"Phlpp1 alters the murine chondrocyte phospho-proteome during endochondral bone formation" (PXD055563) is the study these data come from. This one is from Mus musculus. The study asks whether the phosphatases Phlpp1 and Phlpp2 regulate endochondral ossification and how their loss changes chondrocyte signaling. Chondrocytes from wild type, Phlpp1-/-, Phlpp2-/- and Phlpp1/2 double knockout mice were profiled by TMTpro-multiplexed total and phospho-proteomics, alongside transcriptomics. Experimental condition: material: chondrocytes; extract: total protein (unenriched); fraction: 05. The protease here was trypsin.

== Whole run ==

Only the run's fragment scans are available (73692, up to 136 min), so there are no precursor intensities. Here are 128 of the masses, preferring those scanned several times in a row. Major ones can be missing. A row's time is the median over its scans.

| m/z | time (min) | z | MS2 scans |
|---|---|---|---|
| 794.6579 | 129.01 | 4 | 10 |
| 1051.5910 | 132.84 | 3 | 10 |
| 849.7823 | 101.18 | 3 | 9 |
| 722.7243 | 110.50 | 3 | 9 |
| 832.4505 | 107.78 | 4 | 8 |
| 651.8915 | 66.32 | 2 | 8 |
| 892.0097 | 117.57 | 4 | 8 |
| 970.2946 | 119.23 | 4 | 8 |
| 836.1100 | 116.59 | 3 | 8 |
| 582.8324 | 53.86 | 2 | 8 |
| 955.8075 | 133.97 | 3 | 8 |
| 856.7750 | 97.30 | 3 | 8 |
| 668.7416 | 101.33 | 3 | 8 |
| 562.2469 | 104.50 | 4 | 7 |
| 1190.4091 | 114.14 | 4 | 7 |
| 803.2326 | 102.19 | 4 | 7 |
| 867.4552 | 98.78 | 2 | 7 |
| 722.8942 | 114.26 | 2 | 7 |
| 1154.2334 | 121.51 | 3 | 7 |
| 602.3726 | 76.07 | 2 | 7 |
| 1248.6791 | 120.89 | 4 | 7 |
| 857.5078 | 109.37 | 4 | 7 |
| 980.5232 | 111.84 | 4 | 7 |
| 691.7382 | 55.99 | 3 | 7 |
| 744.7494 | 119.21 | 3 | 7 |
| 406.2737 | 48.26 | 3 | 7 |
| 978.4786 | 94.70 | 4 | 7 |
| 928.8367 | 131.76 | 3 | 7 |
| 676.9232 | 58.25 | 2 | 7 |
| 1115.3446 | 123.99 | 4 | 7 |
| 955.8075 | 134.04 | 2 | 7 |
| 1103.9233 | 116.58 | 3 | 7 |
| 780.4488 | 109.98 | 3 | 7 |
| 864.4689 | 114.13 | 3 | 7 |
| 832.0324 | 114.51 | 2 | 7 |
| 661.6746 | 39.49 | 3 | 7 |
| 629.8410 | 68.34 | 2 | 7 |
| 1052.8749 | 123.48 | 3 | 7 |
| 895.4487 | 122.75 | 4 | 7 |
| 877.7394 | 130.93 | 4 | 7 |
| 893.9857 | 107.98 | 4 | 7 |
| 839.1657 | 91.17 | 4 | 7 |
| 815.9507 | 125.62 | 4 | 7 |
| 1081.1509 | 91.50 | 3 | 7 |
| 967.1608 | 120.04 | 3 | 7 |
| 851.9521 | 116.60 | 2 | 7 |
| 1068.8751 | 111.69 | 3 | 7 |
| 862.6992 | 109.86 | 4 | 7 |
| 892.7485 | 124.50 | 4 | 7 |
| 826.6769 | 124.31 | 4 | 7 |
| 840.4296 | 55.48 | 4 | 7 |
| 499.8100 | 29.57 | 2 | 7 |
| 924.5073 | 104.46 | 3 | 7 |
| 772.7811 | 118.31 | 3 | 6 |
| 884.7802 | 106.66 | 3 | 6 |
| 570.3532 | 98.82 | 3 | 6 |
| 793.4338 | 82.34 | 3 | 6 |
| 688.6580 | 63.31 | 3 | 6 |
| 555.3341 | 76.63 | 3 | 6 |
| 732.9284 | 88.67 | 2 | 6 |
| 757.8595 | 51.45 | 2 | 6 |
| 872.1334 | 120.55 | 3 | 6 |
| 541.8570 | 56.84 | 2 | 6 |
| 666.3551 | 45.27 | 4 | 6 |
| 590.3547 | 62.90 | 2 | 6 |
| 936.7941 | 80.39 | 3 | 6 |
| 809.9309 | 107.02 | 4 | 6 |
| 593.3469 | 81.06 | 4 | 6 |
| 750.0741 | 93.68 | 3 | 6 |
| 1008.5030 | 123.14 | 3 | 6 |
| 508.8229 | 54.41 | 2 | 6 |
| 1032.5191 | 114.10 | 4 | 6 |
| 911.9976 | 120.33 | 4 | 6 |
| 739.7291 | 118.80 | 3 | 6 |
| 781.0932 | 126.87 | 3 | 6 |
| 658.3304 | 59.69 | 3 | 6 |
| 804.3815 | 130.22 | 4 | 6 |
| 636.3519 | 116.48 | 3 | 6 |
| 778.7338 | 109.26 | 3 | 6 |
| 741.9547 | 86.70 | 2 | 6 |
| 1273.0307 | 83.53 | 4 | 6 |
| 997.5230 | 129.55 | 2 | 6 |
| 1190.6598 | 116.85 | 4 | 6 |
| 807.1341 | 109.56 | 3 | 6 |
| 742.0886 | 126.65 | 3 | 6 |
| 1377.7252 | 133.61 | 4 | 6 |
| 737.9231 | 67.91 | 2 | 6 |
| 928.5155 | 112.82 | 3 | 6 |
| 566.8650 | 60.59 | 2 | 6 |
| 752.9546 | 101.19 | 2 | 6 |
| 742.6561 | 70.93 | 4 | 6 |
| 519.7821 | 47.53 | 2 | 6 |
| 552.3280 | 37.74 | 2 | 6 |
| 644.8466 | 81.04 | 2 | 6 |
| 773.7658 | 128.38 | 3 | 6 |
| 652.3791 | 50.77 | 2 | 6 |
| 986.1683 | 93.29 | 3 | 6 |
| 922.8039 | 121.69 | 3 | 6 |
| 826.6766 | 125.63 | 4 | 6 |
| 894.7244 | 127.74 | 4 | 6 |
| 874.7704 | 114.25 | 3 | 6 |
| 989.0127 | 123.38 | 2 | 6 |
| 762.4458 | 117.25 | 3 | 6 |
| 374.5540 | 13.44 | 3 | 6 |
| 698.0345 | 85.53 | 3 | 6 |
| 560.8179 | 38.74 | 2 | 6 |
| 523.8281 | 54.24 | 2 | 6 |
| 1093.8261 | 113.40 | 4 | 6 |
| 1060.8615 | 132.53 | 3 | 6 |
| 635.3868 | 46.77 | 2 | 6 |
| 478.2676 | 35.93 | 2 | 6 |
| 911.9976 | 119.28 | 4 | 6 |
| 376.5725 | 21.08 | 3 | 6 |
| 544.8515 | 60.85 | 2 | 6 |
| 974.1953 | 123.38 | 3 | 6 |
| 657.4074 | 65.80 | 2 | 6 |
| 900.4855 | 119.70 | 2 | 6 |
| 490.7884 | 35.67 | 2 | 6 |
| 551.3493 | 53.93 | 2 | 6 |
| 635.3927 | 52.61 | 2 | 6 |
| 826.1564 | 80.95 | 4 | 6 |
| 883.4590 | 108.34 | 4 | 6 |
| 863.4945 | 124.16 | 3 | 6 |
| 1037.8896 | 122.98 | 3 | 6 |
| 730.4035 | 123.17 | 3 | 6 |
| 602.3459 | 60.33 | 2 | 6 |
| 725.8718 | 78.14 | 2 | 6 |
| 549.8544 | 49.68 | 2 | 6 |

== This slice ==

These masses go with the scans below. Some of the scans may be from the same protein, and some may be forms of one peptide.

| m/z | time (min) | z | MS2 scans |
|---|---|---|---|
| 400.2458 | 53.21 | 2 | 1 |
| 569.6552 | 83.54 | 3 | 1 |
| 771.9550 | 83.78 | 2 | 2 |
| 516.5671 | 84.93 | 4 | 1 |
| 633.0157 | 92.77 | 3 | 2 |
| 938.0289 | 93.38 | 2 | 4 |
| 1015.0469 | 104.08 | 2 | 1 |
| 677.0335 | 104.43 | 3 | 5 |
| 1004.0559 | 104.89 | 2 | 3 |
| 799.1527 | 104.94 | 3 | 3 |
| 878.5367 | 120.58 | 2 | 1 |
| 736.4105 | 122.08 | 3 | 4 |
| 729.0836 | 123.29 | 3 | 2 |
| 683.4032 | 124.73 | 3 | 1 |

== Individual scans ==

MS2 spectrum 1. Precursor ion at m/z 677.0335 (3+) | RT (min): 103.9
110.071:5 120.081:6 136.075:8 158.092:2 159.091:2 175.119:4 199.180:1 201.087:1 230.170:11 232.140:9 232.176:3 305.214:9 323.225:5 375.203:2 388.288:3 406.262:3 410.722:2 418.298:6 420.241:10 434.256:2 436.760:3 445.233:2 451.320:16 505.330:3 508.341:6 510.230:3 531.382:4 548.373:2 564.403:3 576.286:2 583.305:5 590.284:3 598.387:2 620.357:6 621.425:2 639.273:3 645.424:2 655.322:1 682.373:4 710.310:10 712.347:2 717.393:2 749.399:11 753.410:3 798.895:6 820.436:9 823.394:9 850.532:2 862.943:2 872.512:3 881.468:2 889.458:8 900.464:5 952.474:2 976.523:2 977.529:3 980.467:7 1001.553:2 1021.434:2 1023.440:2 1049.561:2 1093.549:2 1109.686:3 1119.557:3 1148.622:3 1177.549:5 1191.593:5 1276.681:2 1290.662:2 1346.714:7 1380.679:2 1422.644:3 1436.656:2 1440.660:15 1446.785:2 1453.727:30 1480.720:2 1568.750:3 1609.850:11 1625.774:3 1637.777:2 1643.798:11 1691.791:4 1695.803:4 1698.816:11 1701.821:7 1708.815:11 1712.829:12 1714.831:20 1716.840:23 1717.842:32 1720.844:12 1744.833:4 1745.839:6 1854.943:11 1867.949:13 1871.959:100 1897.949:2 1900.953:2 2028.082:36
Best hit: (tmtpro)-DYVAQFEASALGK(tmtpro) with a sodium ion in place of a proton (+21.982 Da); the site is not settled (40%)
Labelled peaks: 451.320 y1; 508.341 y2; 621.425 y3; 850.532 y6; 1001.553 y7; 1148.622 y8; 1276.681 y9; 1446.785 y11; 1609.850 y12; 420.241 b1; 583.305 b2; 682.373 b3; 753.410 b4; 881.468 b5; 120.081 imm F; 136.075 imm Y; 305.214 whole tag

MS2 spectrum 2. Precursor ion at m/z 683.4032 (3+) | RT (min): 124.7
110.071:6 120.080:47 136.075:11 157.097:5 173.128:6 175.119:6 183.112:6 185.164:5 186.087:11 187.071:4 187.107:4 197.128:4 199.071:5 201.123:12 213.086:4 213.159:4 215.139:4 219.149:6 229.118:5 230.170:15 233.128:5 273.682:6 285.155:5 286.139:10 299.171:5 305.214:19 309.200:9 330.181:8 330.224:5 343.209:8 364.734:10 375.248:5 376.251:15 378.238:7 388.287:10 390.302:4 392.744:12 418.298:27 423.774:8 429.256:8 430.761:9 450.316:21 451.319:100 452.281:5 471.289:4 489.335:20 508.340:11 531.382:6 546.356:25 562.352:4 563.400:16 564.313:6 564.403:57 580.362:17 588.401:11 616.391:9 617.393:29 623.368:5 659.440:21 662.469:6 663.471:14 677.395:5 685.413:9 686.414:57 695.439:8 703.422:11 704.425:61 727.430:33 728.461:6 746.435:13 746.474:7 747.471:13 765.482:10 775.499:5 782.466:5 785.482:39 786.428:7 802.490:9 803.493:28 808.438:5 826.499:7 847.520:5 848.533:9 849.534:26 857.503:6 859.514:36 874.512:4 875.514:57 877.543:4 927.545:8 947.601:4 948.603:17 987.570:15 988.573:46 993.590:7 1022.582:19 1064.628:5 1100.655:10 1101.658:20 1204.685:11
Best hit: (tmtpro)-LQLSEFVTVFEK(tmtpro) (99%)
Labelled peaks: 451.319 y1; 580.362 y2; 727.430 y3; 826.499 y4; 927.545 y5; 418.298 b1; 546.356 b2; 659.440 b3; 746.474 b4; 875.514 b5; 1022.582 b6; 562.352 y2-H2O; 728.461 b4-H2O; 857.503 b5-H2O; 1204.685 b8-H2O; 390.302 a1; 847.520 a5; 677.395 precursor-H2O+++; 120.080 imm F; 305.214 whole tag
Probable co-eluting peptide: (tmtpro)-ALQSVGQIVGEVLK(tmtpro) (3+, m/z 683.76): 489.335 b2; 564.403 y2; 617.393 b3; 663.471 y3; 704.425 b4; 803.493 b5; 849.534 y5; 948.603 y6; 988.573 b7; 1101.658 b8

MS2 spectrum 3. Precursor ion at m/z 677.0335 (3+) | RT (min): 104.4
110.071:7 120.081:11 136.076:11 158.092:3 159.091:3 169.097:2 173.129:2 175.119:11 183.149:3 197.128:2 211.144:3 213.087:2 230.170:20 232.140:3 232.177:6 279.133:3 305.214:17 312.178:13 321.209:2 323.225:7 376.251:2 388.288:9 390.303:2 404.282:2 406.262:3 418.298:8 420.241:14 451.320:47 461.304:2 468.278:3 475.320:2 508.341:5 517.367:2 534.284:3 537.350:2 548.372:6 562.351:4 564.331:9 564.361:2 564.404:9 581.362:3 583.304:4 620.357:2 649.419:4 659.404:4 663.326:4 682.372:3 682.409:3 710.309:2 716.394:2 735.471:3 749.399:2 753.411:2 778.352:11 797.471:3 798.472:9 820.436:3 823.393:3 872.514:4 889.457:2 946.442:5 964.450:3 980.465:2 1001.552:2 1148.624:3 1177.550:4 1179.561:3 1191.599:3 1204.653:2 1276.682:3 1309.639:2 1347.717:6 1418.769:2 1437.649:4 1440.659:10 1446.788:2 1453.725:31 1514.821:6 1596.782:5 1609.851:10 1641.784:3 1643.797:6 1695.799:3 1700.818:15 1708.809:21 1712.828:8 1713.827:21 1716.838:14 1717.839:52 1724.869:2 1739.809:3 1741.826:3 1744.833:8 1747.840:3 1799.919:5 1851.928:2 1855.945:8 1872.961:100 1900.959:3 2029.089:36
Best hit: (tmtpro)-DYVAQFEASALGK(tmtpro) plus a sodium ion in place of a proton (+21.982 Da), site not determined (90%)
Labelled peaks: 451.320 y1; 508.341 y2; 1001.552 y7; 1148.624 y8; 1276.682 y9; 1347.717 y10; 1446.788 y11; 1609.851 y12; 420.241 b1; 583.304 b2; 682.372 b3; 753.411 b4; 1179.561 b7; 2029.089 precursor; 120.081 imm F; 136.076 imm Y; 305.214 whole tag

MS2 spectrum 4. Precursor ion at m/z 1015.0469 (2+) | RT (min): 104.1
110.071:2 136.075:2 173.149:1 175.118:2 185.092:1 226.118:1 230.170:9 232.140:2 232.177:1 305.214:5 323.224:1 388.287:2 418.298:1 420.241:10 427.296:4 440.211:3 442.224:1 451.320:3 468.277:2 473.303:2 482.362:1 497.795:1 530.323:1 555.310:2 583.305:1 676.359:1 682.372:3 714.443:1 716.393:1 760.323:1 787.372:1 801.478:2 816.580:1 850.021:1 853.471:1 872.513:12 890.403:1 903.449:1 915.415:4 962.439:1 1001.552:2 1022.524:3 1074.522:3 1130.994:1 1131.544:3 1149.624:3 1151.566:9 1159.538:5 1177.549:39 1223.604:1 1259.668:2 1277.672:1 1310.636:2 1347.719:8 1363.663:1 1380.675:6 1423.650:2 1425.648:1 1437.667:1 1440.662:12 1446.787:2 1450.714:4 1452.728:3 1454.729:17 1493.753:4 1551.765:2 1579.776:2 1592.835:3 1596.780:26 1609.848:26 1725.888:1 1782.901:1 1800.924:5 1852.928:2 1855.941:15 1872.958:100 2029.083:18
Same neutral mass and time as scan 3, whose b2, b3, y7, y10, y11 and y12 recur. So it is probably the same peptide, though this scan can't settle it alone.
Best hit: unidentified

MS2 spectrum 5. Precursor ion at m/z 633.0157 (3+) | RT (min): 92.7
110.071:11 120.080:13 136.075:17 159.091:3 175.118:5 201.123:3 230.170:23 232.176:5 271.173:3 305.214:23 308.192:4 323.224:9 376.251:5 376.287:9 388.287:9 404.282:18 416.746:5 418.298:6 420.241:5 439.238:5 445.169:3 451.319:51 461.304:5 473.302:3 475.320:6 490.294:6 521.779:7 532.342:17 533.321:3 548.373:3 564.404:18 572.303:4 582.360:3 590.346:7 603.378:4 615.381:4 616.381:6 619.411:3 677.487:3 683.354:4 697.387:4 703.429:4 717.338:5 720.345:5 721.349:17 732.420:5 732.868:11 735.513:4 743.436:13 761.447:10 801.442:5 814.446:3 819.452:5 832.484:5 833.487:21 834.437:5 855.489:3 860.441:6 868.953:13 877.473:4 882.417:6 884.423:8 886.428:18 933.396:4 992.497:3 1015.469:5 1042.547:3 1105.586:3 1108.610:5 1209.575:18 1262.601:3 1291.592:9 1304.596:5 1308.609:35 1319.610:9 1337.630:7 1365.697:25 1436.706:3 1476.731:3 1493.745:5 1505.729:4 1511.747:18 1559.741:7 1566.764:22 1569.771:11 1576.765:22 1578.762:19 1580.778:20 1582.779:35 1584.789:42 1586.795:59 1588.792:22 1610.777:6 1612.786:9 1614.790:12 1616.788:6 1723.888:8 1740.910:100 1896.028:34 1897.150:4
Best hit: (tmtpro)-VQPYLDEFQK(tmtpro) + a sodium ion in place of a proton (+21.982 Da) (site open) (90%)
Labelled peaks: 451.319 y1; 877.473 y4; 439.238 y4++; 992.497 y5; 1105.586 y6; 1365.697 y8; 683.354 y8++; 1493.745 y9; 404.282 b1; 532.342 b2; 860.441 y4-NH3; 1476.731 y9-NH3; 376.287 a1; 120.080 imm F; 136.075 imm Y; 305.214 whole tag

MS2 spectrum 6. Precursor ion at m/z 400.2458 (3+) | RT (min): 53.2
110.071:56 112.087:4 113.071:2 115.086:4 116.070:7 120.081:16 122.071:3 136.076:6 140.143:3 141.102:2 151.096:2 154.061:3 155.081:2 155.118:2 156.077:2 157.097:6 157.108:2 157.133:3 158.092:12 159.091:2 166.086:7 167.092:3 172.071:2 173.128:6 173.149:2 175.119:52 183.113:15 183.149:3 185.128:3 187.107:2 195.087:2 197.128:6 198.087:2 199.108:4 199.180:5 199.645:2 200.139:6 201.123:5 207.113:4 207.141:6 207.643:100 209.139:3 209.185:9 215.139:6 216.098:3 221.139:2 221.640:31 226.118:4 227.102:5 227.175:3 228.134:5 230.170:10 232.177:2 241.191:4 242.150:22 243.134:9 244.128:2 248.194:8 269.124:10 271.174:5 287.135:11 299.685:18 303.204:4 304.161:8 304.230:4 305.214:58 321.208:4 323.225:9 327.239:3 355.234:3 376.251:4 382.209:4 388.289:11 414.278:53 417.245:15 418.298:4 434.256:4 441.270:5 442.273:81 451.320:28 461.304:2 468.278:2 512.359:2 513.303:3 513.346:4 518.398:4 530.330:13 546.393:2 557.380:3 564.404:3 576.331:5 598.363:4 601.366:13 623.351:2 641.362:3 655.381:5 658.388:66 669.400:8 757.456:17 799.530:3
Best hit: (tmtpro)-HVGALLER (99%)
Labelled peaks: 175.119 y1; 304.161 y2; 417.245 y3; 530.330 y4; 601.366 y5; 658.388 y6; 757.456 y7; 442.273 b1; 221.640 b1++; 271.174 b2++; 598.363 b3; 299.685 b3++; 669.400 b4; 157.108 y1-H2O; 158.092 y1-NH3; 287.135 y2-NH3; 513.303 y4-NH3; 641.362 y6-NH3; 414.278 a1; 513.346 a2; 157.097 VG internal; 157.133 AL-CO internal; 185.128 AL internal; 199.180 LL-CO internal; 215.139 LE-CO internal; 227.175 LL internal; 228.134 VGA internal; 242.150 GAL internal; 243.134 LE internal; 355.234 GALL internal; 110.071 imm H; 112.087 imm R-NH3; 305.214 whole tag

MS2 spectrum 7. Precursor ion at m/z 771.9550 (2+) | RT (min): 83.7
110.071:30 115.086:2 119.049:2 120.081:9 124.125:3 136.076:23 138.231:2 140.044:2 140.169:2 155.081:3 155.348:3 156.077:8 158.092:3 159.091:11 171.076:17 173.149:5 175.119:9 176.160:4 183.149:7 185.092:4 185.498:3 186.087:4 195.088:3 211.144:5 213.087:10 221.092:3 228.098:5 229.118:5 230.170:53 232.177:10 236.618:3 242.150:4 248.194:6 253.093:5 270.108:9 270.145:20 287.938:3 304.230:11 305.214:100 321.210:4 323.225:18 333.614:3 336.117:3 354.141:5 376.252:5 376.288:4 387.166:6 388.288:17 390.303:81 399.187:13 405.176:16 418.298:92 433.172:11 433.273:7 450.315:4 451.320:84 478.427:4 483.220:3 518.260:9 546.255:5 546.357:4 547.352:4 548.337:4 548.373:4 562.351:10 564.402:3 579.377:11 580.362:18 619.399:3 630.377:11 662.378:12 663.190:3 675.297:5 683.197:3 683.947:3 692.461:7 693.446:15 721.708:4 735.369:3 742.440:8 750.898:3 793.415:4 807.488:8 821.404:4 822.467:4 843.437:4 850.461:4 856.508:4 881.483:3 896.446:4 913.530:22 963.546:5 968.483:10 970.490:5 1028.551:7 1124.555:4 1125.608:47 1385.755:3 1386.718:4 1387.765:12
Best hit: (tmtpro)-IPDGYLEK(tmtpro) (99%)
Labelled peaks: 451.320 y1; 580.362 y2; 693.446 y3; 856.508 y4; 913.530 y5; 1028.551 y6; 1125.608 y7; 418.298 b1; 630.377 b3; 850.461 b5; 963.546 b6; 562.351 y2-H2O; 390.303 a1; 822.467 a5; 270.108 PDG internal; 336.117 DGY internal; 433.172 PDGY internal; 546.255 PDGYL internal; 675.297 PDGYLE internal; 136.076 imm Y; 305.214 whole tag

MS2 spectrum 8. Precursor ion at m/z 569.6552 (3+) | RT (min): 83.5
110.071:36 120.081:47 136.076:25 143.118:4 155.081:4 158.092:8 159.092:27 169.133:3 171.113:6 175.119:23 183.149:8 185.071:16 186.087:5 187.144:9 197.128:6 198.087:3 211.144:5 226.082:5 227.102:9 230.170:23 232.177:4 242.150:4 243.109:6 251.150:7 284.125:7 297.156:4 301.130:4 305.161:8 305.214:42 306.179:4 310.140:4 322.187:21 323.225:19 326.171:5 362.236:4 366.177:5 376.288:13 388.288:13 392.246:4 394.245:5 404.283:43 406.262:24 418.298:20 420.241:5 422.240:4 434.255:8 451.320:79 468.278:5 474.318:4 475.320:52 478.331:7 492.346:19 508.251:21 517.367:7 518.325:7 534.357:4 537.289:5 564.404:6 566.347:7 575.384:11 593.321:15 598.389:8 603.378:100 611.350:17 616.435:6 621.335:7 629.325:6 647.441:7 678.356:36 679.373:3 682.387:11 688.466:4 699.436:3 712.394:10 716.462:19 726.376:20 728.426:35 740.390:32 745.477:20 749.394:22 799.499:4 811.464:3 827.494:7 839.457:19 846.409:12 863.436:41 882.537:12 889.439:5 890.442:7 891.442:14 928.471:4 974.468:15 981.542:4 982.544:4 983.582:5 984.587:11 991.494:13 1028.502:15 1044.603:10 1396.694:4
Best hit: (tmtpro)-VAQIQNAGLGEFR (99%)
Labelled peaks: 175.119 y1; 322.187 y2; 508.251 y4; 621.335 y5; 678.356 y6; 749.394 y7; 863.436 y8; 991.494 y9; 404.283 b1; 475.320 b2; 603.378 b3; 716.462 b4; 158.092 y1-NH3; 305.161 y2-NH3; 846.409 y8-NH3; 974.468 y9-NH3; 699.436 b4-NH3; 827.494 b5-NH3; 376.288 a1; 575.384 a3; 688.466 a4; 242.150 AGL internal; 243.109 NAG internal; 120.081 imm F; 305.214 whole tag

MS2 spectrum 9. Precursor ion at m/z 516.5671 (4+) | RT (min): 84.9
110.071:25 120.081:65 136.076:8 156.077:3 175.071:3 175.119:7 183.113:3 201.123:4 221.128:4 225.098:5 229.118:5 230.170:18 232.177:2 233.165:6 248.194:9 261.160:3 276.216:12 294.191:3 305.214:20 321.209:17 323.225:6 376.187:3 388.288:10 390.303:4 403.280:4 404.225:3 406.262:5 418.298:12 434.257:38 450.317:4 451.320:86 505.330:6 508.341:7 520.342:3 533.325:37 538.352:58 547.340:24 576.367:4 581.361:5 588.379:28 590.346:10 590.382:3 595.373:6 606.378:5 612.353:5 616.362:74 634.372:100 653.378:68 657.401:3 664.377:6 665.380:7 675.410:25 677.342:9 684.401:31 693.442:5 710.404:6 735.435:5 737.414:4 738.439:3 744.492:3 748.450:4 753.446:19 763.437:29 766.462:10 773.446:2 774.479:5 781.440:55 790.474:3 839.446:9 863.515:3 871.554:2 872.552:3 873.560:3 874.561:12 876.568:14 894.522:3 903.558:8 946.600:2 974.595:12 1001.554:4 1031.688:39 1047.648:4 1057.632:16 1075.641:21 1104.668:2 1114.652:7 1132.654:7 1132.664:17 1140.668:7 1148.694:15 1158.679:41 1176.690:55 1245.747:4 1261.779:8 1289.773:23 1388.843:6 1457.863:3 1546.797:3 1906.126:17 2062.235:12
Best hit: (tmtpro)-RLESIATTLVSHK(tmtpro) (98%)
Labelled peaks: 451.320 y1; 588.379 y2; 675.410 y3; 774.479 y4; 790.474 b4; 903.558 b5; 974.595 b6; 1075.641 b7; 1176.690 b8; 1289.773 b9; 1388.843 b10; 738.439 b11++; 657.401 y3-H2O; 773.446 b4-NH3; 1057.632 b7-H2O; 1158.679 b8-H2O; 1457.863 b11-H2O; 946.600 a6; 1047.648 a7; 1148.694 a8; 1261.779 a9; 110.071 imm H; 305.214 whole tag

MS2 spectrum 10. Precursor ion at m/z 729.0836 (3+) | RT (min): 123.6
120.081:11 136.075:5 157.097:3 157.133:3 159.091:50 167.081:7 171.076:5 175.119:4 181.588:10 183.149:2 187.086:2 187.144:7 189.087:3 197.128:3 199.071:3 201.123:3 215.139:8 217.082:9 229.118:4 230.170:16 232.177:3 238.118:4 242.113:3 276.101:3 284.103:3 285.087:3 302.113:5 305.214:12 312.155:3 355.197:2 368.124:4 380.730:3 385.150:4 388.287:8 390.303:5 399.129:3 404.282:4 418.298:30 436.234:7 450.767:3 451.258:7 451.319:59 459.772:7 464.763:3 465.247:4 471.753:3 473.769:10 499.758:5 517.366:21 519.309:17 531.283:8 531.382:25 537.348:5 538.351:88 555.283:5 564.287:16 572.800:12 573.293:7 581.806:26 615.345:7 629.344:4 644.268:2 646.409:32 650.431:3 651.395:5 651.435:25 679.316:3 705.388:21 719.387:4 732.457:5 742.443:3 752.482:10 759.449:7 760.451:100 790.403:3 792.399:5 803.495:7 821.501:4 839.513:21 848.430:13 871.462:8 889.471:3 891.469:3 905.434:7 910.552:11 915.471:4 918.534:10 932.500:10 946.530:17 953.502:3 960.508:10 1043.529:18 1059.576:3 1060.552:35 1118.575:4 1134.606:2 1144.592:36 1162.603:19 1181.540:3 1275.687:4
Best hit: (tmtpro)-LLDNWDTLASTLSK(tmtpro) (99%)
Labelled peaks: 451.319 y1; 538.351 y2; 651.435 y3; 752.482 y4; 839.513 y5; 910.552 y6; 418.298 b1; 531.382 b2; 646.409 b3; 760.451 b4; 946.530 b5; 1162.603 b7; 1275.687 b8; 821.501 y5-H2O; 742.443 b4-H2O; 1144.592 b7-H2O; 390.303 a1; 732.457 a4; 918.534 a5; 1134.606 a7; 171.076 ST-H2O internal; 187.144 TL-CO internal; 189.087 ST internal; 197.128 TL-H2O internal; 199.071 DT-H2O internal; 201.123 LS internal; 215.139 TL internal; 217.082 DT internal; 229.118 LD internal; 302.113 WD internal; 159.091 imm W; 305.214 whole tag

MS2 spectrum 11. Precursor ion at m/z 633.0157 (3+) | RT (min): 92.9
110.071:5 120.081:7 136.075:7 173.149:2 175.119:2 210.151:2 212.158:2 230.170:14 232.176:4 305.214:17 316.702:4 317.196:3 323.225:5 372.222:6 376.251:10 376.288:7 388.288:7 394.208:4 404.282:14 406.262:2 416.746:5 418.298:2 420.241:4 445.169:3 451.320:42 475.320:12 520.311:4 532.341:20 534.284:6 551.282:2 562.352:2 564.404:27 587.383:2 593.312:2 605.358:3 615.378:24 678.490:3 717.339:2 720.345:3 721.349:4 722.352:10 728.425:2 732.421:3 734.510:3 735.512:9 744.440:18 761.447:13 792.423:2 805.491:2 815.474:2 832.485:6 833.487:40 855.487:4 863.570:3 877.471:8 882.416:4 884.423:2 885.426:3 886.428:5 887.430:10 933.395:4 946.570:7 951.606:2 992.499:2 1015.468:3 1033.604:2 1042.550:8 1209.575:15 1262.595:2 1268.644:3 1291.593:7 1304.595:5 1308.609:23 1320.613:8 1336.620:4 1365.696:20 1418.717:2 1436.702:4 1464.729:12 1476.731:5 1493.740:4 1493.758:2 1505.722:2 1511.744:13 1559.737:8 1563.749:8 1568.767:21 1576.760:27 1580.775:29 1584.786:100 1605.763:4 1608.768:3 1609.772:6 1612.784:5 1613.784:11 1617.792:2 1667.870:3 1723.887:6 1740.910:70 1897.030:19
Same precursor as scan 5 and at about the same time. A modification may sit on another residue here, which would move the fragments between the two sites. Recurring here: scan 5's b1, b2, y1, y5, y8 and y9.
Best hit: (tmtpro)-VQPYLDEFQK(tmtpro) and a sodium ion in place of a proton (+21.982 Da), position not fixed by the fragments (90%)
Labelled peaks: 451.320 y1; 855.487 y4; 992.499 y5; 1268.644 y7; 1365.696 y8; 1493.758 y9; 404.282 b1; 532.341 b2; 1042.550 b6; 562.352 y2-NH3; 1476.731 y9-NH3; 376.288 a1; 1897.030 precursor; 120.081 imm F; 136.075 imm Y; 305.214 whole tag

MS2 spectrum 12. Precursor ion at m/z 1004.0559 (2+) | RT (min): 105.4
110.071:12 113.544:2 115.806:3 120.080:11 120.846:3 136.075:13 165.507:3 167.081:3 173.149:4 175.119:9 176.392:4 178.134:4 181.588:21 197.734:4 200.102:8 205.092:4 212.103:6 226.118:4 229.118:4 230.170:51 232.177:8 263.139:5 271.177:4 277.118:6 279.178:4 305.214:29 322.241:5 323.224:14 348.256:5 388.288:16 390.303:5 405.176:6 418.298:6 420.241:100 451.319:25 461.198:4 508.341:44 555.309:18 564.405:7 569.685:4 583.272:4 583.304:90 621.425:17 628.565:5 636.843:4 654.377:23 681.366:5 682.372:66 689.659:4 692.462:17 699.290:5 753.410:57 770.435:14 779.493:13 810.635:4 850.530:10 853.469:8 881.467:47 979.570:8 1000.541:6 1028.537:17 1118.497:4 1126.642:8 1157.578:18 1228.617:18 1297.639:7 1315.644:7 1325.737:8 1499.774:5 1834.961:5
Against scan 3, the neutral mass is about 21.98 Da lighter. The peaks in common include scan 3's b1, b2, b3, b4, y1 and y2. Moved by the same mass: that scan's b7 to 1157.578, y7 to 979.570, y8 to 1126.642, y10 to 1325.737.
Best hit: (tmtpro)-DYVAQFEASALGK(tmtpro) (99%)
Labelled peaks: 451.319 y1; 508.341 y2; 621.425 y3; 692.462 y4; 779.493 y5; 850.530 y6; 979.570 y7; 1126.642 y8; 1325.737 y10; 420.241 b1; 583.304 b2; 682.372 b3; 753.410 b4; 881.467 b5; 1028.537 b6; 1157.578 b7; 1228.617 b8; 1315.644 b9; 1499.774 b11; 1297.639 b9-H2O; 555.309 a2; 654.377 a3; 853.469 a5; 1000.541 a6; 200.102 AQ internal; 263.139 YV internal; 277.118 FE internal; 405.176 QFE internal; 120.080 imm F; 136.075 imm Y; 305.214 whole tag

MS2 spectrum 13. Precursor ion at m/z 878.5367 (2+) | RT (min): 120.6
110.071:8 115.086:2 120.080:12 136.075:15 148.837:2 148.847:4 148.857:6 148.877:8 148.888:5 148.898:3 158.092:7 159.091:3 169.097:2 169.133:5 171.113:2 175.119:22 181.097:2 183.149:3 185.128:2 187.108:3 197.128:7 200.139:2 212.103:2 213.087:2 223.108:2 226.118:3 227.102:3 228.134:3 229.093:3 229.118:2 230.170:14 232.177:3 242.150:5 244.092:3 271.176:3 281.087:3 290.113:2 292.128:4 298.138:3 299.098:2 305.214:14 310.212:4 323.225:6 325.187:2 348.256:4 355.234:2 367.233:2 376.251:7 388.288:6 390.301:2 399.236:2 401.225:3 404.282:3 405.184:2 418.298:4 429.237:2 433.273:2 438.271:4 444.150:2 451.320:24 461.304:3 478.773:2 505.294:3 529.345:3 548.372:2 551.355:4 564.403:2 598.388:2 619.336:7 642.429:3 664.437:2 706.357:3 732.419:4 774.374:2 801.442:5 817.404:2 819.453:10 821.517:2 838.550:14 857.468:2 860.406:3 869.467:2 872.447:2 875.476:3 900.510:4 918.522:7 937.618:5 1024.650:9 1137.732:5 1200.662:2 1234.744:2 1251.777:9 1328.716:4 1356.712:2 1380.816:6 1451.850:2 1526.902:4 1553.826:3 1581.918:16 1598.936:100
Best hit: (tmtpro)-AENLSVPVIGALLR (99%)
Labelled peaks: 175.119 y1; 529.345 y5; 642.429 y6; 838.550 y8; 937.618 y9; 1024.650 y10; 1137.732 y11; 1251.777 y12; 1380.816 y13; 376.251 b1; 505.294 b2; 619.336 b3; 732.419 b4; 819.453 b5; 918.522 b6; 158.092 y1-NH3; 271.176 y2-NH3; 821.517 y8-NH3; 1234.744 y12-NH3; 801.442 b5-H2O; 900.510 b6-H2O; 1451.850 b12-NH3; 348.256 a1; 242.150 IGA internal; 310.212 PVI internal; 355.234 IGAL internal; 367.233 PVIG internal; 438.271 PVIGA internal; 551.355 PVIGAL internal; 305.214 whole tag

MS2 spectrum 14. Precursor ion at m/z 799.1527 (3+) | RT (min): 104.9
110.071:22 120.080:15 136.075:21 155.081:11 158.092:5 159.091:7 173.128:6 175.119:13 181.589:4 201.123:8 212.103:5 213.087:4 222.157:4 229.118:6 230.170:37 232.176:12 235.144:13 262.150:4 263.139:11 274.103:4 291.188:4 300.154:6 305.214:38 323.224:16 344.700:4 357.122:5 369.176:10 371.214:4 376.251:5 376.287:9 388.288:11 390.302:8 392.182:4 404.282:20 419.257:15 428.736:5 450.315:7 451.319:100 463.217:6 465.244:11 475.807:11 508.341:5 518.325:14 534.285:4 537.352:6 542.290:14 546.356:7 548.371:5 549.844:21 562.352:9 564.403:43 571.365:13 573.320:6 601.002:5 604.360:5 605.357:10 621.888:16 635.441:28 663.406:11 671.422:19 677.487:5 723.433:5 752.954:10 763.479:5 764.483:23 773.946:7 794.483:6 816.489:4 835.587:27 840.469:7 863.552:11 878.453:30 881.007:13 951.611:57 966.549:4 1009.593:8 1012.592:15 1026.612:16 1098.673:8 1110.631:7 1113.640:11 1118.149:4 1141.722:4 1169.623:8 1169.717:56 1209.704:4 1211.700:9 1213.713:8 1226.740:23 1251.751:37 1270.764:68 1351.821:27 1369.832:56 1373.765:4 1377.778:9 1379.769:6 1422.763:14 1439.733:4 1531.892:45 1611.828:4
Best hit: (tmtpro)-VK(tmtpro)DFATVYVEAIK(tmtpro) (99%)
Labelled peaks: 451.319 y1; 564.403 y2; 635.441 y3; 764.483 y4; 863.552 y5; 1026.612 y6; 1226.740 y8; 404.282 b1; 951.611 b3; 1098.673 b4; 549.844 b4++; 1169.717 b5; 1270.764 b6; 1369.832 b7; 816.489 b9++; 881.007 b10++; 1009.593 y6-NH3; 1209.704 y8-NH3; 605.357 y8-NH3++; 1351.821 b7-H2O; 376.287 a1; 1141.722 a5; 173.128 TV-CO internal; 201.123 TV internal; 229.118 VE internal; 235.144 VY-CO internal; 263.139 VY internal; 300.154 VEA internal; 392.182 YVE internal; 463.217 YVEA internal; 120.080 imm F; 136.075 imm Y; 305.214 whole tag

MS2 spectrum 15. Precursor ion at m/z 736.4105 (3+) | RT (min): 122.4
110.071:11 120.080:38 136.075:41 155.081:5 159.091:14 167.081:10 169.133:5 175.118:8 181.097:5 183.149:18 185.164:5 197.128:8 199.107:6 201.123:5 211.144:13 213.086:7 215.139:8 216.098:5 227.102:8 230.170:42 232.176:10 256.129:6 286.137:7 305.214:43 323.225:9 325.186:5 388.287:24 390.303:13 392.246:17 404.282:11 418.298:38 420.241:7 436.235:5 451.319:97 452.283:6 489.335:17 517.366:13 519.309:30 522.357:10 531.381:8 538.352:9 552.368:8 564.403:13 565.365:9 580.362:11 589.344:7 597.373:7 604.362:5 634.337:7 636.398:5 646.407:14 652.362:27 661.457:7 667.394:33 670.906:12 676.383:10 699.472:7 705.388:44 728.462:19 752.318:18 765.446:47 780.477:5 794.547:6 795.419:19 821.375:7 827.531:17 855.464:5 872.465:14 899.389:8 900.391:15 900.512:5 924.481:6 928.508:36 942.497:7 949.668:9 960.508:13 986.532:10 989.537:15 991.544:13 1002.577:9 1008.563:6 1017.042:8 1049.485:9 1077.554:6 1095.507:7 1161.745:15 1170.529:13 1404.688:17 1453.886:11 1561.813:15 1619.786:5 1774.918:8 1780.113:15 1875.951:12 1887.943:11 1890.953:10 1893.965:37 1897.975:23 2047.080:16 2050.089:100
Best hit: no peptide assigned

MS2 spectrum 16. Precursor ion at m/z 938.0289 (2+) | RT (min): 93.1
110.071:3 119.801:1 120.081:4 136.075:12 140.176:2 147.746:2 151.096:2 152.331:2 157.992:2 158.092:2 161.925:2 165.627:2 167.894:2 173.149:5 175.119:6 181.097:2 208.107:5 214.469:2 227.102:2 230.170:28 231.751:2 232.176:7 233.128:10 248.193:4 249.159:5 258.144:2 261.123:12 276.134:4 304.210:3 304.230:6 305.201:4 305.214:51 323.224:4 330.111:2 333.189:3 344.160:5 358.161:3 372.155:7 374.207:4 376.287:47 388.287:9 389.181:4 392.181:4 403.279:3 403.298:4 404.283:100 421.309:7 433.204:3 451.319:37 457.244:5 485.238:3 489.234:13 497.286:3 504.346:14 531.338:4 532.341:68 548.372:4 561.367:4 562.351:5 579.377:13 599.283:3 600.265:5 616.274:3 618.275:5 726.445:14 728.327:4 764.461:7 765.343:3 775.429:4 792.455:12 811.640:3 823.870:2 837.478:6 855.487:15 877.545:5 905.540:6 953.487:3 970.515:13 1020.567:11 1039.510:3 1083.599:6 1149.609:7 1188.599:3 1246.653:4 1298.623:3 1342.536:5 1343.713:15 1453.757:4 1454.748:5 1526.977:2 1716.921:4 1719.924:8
Relative to scan 5, this peptide measures about 21.98 Da lighter. The peaks in common include scan 5's b1, b2 and y1. Moved by the same mass: scan 5's y4 to 855.487, y5 to 970.515, y6 to 1083.599, y8 to 1343.713.
Best hit: (tmtpro)-VQPYLDEFQK(tmtpro) (99%)
Labelled peaks: 451.319 y1; 579.377 y2; 726.445 y3; 855.487 y4; 970.515 y5; 1083.599 y6; 1246.653 y7; 1343.713 y8; 404.283 b1; 532.341 b2; 792.455 b4; 905.540 b5; 1020.567 b6; 1149.609 b7; 561.367 y2-H2O; 562.351 y2-NH3; 837.478 y4-H2O; 953.487 y5-NH3; 1453.757 y9-H2O; 1454.748 y9-NH3; 775.429 b4-NH3; 376.287 a1; 504.346 a2; 764.461 a4; 877.545 a5; 233.128 PY-CO internal; 261.123 PY internal; 276.134 FQ internal; 358.161 LDE internal; 374.207 PYL internal; 389.181 QPY internal; 392.181 YLD internal; 489.234 PYLD internal; 618.275 PYLDE internal; 765.343 PYLDEF internal; 120.081 imm F; 136.075 imm Y; 305.214 whole tag

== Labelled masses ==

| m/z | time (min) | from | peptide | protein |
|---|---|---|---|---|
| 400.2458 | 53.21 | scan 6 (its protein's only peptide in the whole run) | (tmtpro)-HVGALLER | Dnaaf5 (rests on one peptide) |
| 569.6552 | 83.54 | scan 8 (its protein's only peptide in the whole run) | (tmtpro)-VAQIQNAGLGEFR | Isy1 (rests on one peptide) |
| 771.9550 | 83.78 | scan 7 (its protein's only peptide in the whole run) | (tmtpro)-IPDGYLEK(tmtpro) | Cdk17 (rests on one peptide) |
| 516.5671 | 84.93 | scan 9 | (tmtpro)-RLESIATTLVSHK(tmtpro) | Ankfy1 |
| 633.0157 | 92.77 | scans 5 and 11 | (tmtpro)-VQPYLDEFQK(tmtpro), carrying a sodium ion in place of a proton (+21.982 Da) at an undetermined site | APOA1 of Bos taurus, a contaminant |
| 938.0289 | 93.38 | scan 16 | (tmtpro)-VQPYLDEFQK(tmtpro) | APOA1 of Bos taurus, a contaminant |
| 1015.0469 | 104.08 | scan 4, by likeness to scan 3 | (tmtpro)-DYVAQFEASALGK(tmtpro) with a sodium ion in place of a proton (+21.982 Da); the site is not settled | APOA1 of Bos taurus, a contaminant |
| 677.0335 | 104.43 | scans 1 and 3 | (tmtpro)-DYVAQFEASALGK(tmtpro) and a sodium ion in place of a proton (+21.982 Da), position not fixed by the fragments | APOA1 of Bos taurus, a contaminant |
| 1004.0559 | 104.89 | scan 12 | (tmtpro)-DYVAQFEASALGK(tmtpro) | APOA1 of Bos taurus, a contaminant |
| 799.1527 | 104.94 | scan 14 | (tmtpro)-VK(tmtpro)DFATVYVEAIK(tmtpro) | APOA1 of Bos taurus, a contaminant |
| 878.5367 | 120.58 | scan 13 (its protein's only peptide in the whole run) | (tmtpro)-AENLSVPVIGALLR | Lpcat4 (rests on one peptide) |
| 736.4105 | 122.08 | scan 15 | no label | - |
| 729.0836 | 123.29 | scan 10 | (tmtpro)-LLDNWDTLASTLSK(tmtpro) | APOA1 of Bos taurus, a contaminant |
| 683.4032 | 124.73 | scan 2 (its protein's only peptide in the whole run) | (tmtpro)-LQLSEFVTVFEK(tmtpro) | Ddhd2 (rests on one peptide) |

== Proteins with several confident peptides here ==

- Scans 3, 5, 10, 11, 12, 14 and 16: 4 peptides of Apolipoprotein A-I (APOA1, P15497, Bos taurus), a common contaminant. These scans cover residues 34-46, 51-63, 69-82 and 120-129 of its 265 residues. Scan 1 may belong here too.